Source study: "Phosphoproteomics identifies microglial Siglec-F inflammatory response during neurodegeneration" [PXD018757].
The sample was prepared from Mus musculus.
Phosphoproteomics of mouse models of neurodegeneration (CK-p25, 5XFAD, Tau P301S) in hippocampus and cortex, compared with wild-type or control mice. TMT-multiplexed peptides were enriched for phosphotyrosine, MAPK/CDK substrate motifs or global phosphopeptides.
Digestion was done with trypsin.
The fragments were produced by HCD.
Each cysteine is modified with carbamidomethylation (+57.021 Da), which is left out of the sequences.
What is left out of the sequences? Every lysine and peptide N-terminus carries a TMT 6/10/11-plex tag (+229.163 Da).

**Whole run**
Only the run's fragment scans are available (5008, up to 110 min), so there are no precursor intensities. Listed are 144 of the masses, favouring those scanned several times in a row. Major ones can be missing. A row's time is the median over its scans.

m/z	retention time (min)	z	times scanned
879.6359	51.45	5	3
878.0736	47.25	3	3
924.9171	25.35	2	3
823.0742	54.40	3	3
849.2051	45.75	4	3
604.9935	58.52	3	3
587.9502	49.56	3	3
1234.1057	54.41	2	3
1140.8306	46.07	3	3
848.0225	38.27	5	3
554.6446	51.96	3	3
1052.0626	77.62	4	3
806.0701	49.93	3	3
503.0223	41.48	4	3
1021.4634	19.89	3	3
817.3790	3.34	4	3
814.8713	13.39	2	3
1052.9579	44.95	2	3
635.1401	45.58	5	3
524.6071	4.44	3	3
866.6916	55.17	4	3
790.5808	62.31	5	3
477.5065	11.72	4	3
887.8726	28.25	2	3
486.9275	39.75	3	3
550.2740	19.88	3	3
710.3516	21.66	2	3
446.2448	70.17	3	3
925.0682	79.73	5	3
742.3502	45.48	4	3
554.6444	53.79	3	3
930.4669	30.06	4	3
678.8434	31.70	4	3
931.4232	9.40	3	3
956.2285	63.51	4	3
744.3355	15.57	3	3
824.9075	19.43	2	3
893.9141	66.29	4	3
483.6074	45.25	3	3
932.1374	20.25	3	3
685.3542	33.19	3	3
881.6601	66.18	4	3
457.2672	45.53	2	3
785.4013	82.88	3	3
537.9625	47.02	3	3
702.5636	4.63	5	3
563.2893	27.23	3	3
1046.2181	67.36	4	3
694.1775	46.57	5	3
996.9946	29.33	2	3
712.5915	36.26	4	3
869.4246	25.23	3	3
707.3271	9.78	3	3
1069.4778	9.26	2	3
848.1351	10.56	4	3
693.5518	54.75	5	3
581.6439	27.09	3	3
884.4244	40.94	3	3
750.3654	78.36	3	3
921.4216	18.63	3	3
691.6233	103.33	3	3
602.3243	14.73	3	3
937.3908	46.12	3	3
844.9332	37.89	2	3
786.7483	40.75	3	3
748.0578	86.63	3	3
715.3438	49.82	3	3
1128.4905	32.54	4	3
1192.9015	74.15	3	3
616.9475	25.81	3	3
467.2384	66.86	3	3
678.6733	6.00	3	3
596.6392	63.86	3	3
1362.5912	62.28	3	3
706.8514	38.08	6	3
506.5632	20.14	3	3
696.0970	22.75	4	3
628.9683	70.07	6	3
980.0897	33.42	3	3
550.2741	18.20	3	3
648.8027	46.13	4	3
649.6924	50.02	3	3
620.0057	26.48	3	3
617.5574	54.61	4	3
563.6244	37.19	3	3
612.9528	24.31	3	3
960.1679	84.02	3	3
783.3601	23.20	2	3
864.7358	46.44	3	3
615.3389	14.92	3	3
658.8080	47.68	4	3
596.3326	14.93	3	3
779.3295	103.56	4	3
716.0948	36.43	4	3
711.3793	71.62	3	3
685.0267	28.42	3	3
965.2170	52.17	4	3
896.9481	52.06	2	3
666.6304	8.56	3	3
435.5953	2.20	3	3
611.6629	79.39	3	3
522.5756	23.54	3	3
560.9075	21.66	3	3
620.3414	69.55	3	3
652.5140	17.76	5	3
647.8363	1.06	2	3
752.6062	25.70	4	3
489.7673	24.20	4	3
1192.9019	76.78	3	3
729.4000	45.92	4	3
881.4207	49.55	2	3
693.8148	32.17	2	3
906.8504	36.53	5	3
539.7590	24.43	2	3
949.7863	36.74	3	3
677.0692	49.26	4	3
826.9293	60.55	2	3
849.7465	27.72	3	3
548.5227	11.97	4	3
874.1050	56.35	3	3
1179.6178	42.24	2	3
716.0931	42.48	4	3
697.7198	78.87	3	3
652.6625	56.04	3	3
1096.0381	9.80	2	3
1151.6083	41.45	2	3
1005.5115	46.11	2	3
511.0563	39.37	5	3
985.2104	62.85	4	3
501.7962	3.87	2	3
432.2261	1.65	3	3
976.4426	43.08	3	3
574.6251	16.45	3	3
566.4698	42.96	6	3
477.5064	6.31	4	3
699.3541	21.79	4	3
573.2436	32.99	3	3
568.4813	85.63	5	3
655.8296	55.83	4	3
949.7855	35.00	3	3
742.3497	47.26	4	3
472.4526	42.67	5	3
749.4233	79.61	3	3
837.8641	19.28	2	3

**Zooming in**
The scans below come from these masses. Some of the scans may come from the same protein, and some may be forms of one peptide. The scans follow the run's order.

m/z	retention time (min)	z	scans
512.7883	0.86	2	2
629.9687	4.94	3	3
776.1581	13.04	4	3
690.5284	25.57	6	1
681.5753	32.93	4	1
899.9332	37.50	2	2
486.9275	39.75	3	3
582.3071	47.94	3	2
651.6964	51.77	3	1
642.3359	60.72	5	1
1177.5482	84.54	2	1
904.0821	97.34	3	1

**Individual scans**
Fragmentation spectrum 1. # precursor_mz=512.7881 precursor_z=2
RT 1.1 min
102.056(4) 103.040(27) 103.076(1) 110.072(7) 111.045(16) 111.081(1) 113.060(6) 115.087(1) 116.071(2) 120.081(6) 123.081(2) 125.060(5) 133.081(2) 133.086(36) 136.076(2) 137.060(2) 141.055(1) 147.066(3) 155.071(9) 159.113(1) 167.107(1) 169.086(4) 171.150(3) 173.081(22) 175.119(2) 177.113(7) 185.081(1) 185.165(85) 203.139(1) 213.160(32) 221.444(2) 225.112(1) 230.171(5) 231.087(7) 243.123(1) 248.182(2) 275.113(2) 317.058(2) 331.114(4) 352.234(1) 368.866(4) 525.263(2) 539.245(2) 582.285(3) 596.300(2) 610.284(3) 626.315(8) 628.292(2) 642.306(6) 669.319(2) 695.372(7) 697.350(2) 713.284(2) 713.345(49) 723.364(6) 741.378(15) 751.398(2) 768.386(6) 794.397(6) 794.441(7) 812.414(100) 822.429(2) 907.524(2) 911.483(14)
Plausible peptides: no confident match

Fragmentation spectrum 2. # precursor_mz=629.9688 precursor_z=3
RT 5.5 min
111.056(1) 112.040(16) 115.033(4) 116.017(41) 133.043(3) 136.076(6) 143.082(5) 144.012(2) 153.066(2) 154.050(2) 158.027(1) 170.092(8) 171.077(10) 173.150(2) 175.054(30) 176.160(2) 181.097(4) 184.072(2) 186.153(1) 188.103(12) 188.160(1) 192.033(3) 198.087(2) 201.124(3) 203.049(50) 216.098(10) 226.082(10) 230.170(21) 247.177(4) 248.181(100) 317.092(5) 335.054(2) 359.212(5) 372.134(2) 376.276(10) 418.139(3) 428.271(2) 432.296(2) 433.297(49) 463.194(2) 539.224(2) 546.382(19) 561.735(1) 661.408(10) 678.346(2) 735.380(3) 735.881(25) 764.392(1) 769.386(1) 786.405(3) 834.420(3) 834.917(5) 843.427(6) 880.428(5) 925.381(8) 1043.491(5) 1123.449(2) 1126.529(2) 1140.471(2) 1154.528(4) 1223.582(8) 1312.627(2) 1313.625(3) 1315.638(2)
Plausible peptides: not identified

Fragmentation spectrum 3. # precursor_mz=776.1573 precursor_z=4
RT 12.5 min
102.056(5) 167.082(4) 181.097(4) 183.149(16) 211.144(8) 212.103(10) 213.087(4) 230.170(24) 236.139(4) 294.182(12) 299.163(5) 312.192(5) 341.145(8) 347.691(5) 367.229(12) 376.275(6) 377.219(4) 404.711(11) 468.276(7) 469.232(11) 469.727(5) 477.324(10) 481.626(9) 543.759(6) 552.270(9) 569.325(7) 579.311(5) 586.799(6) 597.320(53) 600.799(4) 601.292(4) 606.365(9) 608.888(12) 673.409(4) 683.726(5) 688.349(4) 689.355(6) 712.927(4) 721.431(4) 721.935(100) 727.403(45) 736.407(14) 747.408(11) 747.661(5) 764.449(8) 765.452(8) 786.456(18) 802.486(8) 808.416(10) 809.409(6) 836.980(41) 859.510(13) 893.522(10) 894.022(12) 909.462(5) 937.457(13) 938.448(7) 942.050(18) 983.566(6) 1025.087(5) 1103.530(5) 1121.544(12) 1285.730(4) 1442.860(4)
Plausible peptides:
1. HTEPNETT[Phospho]PLTEPEKGPVETK: fairly high
2. HTEPNET[Phospho]TPLTEPEKGPVETK: very low
Positional isomers that this scan does not fully resolve.
Assigned peaks (first sequence): 102.056 imm E | 183.149 int. PL-CO | 211.144 int. PL | 212.103 int. PN | 230.170 whole tag | 294.182 int. PLT-H2O | 299.163 b3++ | 312.192 int. PLT | 341.145 int. EPN | 347.691 b4++ | 367.229 b1+ | 376.275 y1+ | 404.711 b5++ | 468.276 b2+ | 469.232 b6++ | 477.324 y2+ | 481.626 y9+++ | 569.325 a3+ | 579.311 b3-H2O+ | 597.320 b3+ | 606.365 y3+ | 608.888 y7++ | 673.409 y8++ | 712.927 y9-H2O++ | 721.935 y9++ | 786.456 y10++ | 802.486 y5+ | 808.416 b5+ | 836.980 y11++ | 859.510 y6+ | 893.522 y12++ | 894.022 y12++ isotope | 909.462 a6+ | 937.457 b6+ | 942.050 y13++ | 983.566 y14-H3PO4++ | 1121.544 b8-H3PO4+ | 1442.860 y9+

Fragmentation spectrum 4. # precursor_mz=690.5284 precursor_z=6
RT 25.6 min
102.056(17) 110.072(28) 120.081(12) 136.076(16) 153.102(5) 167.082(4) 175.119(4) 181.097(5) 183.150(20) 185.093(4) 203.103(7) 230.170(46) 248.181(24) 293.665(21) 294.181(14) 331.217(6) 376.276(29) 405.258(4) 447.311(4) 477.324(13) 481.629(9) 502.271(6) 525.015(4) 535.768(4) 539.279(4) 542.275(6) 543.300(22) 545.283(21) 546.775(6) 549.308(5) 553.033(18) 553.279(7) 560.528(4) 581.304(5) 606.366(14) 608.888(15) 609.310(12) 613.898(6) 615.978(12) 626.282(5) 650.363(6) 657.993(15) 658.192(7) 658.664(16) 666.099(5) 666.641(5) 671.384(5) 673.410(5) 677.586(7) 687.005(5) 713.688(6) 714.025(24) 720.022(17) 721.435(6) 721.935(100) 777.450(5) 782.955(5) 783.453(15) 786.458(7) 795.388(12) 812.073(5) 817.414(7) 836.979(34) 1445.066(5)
Relative to scan 3, the neutral mass is about 1036.53 Da heavier. Recurring here: scan 3's y2+, y3+, y7++, y8++, y9++, y9+++, y10++ and y11++.
Plausible peptides:
1. TPN[Deamidated]HDGGKHT[Phospho]EPNETTPLTEPEKGPVETK: fairly high
Assigned peaks: 102.056 imm E | 110.072 imm H | 230.170 whole tag | 331.217 b1+ | 376.276 y1+ | 477.324 y2+ | 481.629 y9+++ | 543.300 b3+ | 606.366 y3+ | 608.888 y7++ | 673.410 y8++ | 721.935 y9++ | 777.450 y10-H2O++ | 786.458 y10++ | 795.388 b5+ | 836.979 y11++

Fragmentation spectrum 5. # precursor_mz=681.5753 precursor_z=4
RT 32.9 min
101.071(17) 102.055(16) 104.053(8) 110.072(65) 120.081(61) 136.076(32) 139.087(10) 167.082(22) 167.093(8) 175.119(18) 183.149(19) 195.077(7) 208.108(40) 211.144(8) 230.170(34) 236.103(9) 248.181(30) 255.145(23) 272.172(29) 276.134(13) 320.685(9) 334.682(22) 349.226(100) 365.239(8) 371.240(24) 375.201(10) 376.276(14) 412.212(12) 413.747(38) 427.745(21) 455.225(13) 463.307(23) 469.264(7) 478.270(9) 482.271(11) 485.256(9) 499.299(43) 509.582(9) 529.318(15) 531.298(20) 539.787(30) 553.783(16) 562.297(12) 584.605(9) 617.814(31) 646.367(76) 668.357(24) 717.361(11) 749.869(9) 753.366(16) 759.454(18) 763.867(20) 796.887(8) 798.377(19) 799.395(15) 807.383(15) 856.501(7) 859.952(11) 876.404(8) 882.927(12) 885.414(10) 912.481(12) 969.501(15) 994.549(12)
Plausible peptides:
1. EATHMLGHQEYSSS[Phospho]PLFQVPR: medium
2. EATHMLGHQEYSS[Phospho]SPLFQVPR: very low
3. EATHMLGHQEYS[Phospho]SSPLFQVPR: very low
Positional isomers that this scan does not fully resolve.
Assigned peaks (first sequence): 101.071 imm Q | 102.055 imm E | 104.053 imm M | 110.072 imm H | 120.081 imm F | 136.076 imm Y | 175.119 y1+ | 183.149 int. PL-CO | 211.144 int. PL | 230.170 whole tag | 255.145 y2-NH3+ | 272.172 y2+ | 276.134 int. FQ | 334.682 b4++ | 371.240 y3+ | 375.201 int. FQV | 412.212 b9+++ | 455.225 b10+++ | 482.271 y4-NH3+ | 485.256 b7++ | 499.299 y4+ | 509.582 b11+++ | 531.298 b3+ | 553.783 b8++ | 617.814 b9++ | 646.367 y5+ | 668.357 b4+ | 759.454 y6+ | 763.867 b11++ | 798.377 b12-H2O++ | 799.395 b5+ | 807.383 b12++ | 856.501 y7+ | 885.414 b14-H3PO4++ | 912.481 b6+ | 969.501 b7+

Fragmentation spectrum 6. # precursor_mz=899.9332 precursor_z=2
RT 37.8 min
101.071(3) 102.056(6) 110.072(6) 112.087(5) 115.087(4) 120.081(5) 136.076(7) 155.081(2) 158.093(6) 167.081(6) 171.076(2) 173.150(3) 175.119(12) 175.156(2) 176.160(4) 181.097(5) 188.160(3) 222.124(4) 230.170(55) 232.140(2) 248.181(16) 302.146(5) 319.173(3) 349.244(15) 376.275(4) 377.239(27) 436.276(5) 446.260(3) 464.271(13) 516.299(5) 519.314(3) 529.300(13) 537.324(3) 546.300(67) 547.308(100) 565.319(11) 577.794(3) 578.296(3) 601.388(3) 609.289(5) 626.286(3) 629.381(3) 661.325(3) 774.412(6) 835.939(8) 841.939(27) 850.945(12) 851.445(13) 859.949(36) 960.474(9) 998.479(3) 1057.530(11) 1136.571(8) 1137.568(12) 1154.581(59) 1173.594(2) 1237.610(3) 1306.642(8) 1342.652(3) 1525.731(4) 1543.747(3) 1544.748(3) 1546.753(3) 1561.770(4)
Plausible peptides:
1. FST[Phospho]PPGELDGGISGR: high
Assigned peaks: 102.056 imm E | 112.087 imm R-NH3 | 120.081 imm F | 155.081 int. PG | 158.093 y1-NH3+ | 175.119 y1+ | 230.170 whole tag | 232.140 y2+ | 302.146 y3-NH3+ | 319.173 y3+ | 349.244 a1+ | 377.239 b1+ | 436.276 a2+ | 446.260 b2-H2O+ | 464.271 b2+ | 546.300 y6+ | 547.308 b3-H3PO4+ | 577.794 y12++ | 578.296 y12++ isotope | 609.289 int. PPGELD | 661.325 y7+ | 774.412 y8+ | 850.945 parent-H3PO4++ | 851.445 parent-H3PO4++ isotope | 960.474 y10+ | 1057.530 y11+ | 1136.571 y12-H2O+ | 1154.581 y12+ | 1237.610 y13-H3PO4+

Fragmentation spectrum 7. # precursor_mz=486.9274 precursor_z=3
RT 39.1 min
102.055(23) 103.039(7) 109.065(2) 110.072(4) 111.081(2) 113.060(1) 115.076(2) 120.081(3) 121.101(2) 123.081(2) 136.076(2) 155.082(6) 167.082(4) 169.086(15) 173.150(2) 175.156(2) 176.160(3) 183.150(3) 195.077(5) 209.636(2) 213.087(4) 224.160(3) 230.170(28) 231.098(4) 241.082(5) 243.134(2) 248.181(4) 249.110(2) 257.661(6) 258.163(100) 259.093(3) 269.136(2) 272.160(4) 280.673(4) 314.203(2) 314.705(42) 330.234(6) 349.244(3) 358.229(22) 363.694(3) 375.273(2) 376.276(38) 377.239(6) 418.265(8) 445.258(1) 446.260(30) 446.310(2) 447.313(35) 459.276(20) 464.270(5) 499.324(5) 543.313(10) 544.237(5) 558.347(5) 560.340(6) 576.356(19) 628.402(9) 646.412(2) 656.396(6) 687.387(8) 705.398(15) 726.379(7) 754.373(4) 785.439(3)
Plausible peptides:
1. FS[Phospho]PIEEAK: high
Assigned peaks: 102.055 imm E | 120.081 imm F | 224.160 y2++ | 230.170 whole tag | 349.244 a1+ | 376.276 y1+ | 377.239 b1+ | 446.260 b2-H3PO4+ | 447.313 y2+ | 543.313 b3-H3PO4+ | 544.237 b2+ | 558.347 y3-H2O+ | 576.356 y3+ | 656.396 b4-H3PO4+ | 687.387 y4-H2O+ | 705.398 y4+ | 726.379 a4+ | 754.373 b4+ | 785.439 b5-H3PO4+

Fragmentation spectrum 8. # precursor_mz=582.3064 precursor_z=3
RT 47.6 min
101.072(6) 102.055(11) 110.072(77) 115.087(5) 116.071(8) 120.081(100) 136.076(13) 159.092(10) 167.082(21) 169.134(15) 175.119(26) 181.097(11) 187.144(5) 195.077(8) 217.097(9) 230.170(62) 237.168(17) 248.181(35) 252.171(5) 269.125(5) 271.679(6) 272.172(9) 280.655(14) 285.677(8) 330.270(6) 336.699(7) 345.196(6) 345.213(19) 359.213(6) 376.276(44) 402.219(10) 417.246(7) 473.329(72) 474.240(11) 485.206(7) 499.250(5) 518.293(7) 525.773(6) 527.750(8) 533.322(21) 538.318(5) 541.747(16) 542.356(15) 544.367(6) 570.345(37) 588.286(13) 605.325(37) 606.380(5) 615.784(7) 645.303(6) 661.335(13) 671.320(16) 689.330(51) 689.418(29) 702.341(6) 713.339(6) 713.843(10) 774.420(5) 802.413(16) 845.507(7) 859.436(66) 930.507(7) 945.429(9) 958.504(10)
Plausible peptides:
1. EDGGTLGVFS[Phospho]PK: high
Assigned peaks: 102.055 imm E | 120.081 imm F | 230.170 whole tag | 237.168 y2++ | 271.679 y3-H3PO4++ | 345.213 y4-H3PO4++ | 359.213 b1+ | 376.276 y1+ | 473.329 y2+ | 474.240 b2+ | 588.286 b4+ | 661.335 a5+ | 671.320 b5-H2O+ | 689.330 b5+ | 689.418 y4-H3PO4+ | 774.420 a6+ | 802.413 b6+ | 845.507 y6-H3PO4+ | 859.436 b7+ | 930.507 a8+ | 958.504 b8+

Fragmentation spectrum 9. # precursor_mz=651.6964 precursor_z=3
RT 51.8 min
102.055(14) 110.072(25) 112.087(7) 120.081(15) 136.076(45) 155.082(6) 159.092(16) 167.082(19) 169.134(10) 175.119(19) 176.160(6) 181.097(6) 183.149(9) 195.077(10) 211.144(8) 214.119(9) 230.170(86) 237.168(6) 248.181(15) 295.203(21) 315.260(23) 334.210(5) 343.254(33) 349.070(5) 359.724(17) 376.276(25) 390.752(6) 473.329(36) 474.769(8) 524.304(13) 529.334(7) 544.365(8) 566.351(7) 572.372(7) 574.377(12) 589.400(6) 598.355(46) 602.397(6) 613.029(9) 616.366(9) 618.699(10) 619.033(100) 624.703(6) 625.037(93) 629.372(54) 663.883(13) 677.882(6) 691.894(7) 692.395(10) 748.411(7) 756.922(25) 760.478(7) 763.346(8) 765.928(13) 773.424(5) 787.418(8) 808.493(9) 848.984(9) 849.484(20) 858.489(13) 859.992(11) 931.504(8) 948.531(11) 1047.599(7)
Plausible peptides:
1. IWS[Phospho]PLVTEEGKR: high
Assigned peaks: 102.055 imm E | 112.087 imm R-NH3 | 159.092 imm W | 175.119 y1+ | 183.149 int. PL-CO | 211.144 int. PL | 230.170 whole tag | 295.203 y3++ | 315.260 a1+ | 343.254 b1+ | 359.724 y4++ | 474.769 y6++ | 524.304 y7++ | 529.334 b2+ | 572.372 y3-NH3+ | 589.400 y3+ | 598.355 b3-H3PO4+ | 619.033 parent-H3PO4+++ | 629.372 y9++ | 663.883 y10-H3PO4++ | 756.922 y11-H3PO4++ | 808.493 b5-H3PO4+ | 931.504 y6-NH3+ | 948.531 y6+ | 1047.599 y7+

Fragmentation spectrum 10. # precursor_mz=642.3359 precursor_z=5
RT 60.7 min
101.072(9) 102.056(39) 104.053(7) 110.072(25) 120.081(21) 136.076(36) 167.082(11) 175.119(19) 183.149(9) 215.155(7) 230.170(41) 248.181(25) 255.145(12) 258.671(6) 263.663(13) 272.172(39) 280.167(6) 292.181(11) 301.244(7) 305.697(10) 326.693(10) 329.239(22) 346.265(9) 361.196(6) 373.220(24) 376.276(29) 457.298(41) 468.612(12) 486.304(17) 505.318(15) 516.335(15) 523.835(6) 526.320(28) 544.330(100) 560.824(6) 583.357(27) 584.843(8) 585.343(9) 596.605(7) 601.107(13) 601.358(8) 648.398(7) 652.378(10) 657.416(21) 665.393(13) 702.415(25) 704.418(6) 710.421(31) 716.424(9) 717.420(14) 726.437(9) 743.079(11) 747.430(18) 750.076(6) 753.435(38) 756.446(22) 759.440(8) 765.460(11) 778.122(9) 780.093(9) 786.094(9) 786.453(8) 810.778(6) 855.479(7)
Plausible peptides: no peptide assigned

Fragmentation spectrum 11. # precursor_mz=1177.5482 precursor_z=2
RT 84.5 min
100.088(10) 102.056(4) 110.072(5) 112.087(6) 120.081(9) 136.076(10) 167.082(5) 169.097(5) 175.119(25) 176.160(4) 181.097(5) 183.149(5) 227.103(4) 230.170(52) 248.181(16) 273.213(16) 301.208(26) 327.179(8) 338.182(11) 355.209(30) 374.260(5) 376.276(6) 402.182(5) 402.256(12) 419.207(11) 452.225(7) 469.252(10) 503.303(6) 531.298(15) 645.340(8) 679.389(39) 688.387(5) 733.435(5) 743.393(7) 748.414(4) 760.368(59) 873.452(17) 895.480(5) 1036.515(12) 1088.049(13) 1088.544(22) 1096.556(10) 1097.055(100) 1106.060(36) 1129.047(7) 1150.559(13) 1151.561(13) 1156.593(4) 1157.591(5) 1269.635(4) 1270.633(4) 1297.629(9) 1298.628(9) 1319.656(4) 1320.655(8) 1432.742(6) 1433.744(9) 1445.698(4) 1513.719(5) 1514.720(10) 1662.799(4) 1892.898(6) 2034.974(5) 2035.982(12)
Plausible peptides:
1. ATENDIYNFFS[Phospho]PLNPM[Oxidation]R: high
Assigned peaks: 102.056 imm E | 112.087 imm R-NH3 | 120.081 imm F | 136.076 imm Y | 175.119 y1+ | 230.170 whole tag | 273.213 a1+ | 301.208 b1+ | 355.209 y3-CH4SO+ | 374.260 a2+ | 402.182 y3-NH3+ | 402.256 b2+ | 419.207 y3+ | 469.252 y4-CH4SO+ | 503.303 a3+ | 531.298 b3+ | 645.340 b4+ | 679.389 y6-CH4SO+ | 743.393 y6+ | 760.368 b5+ | 873.452 b6+ | 1036.515 b7+ | 1150.559 b8+ | 1151.561 b8+ isotope | 1269.635 a9+ | 1270.633 a9+ isotope | 1297.629 b9+ | 1298.628 b9+ isotope | 1513.719 b11-H3PO4+

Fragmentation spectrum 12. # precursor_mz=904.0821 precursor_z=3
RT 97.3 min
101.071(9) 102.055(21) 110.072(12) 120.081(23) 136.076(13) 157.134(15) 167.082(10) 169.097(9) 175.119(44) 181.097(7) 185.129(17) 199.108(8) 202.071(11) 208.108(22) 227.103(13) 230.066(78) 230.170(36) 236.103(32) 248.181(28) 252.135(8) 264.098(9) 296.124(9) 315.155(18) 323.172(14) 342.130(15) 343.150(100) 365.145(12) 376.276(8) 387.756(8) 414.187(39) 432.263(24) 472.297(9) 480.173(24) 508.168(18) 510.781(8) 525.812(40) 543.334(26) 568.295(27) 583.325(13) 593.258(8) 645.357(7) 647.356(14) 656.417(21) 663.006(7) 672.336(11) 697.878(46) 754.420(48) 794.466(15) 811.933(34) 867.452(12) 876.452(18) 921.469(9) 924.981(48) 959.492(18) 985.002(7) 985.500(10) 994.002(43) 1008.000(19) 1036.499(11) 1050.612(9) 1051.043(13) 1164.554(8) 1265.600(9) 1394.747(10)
Plausible peptides: no reliable match

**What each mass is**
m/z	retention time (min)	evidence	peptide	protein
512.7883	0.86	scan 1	unassigned	-
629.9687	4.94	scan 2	unassigned	-
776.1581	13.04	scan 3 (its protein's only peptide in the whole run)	HTEPNETT[Phospho]PLTEPEKGPVETK (site uncertain)	Ncam1 (rests on one peptide)
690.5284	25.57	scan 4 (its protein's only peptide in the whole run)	TPN[Deamidated]HDGGKHT[Phospho]EPNETTPLTEPEKGPVETK	Ncam1 (rests on one peptide)
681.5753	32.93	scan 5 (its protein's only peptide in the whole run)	EATHMLGHQEYSSS[Phospho]PLFQVPR (site uncertain)	Kiaa1549 (rests on one peptide)
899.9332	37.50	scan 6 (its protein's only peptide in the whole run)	FST[Phospho]PPGELDGGISGR	Bcl11a (rests on one peptide)
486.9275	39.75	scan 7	FS[Phospho]PIEEAK	Bsn
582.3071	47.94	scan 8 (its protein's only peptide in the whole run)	EDGGTLGVFS[Phospho]PK	Kif1a (or a close relative) (rests on one peptide)
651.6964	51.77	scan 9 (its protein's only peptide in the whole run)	IWS[Phospho]PLVTEEGKR	Pdlim1 (rests on one peptide)
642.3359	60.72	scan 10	unassigned	-
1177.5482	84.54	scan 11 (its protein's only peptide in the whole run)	ATENDIYNFFS[Phospho]PLNPM[Oxidation]R	Hnrnph2 (rests on one peptide)
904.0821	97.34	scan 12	unassigned	-

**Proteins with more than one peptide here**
- Scans 3 and 4: 2 peptides of Isoform 2 of Neural cell adhesion molecule 1 (Ncam1, P13595-2). These scans cover residues 788-816 of its 848 residues.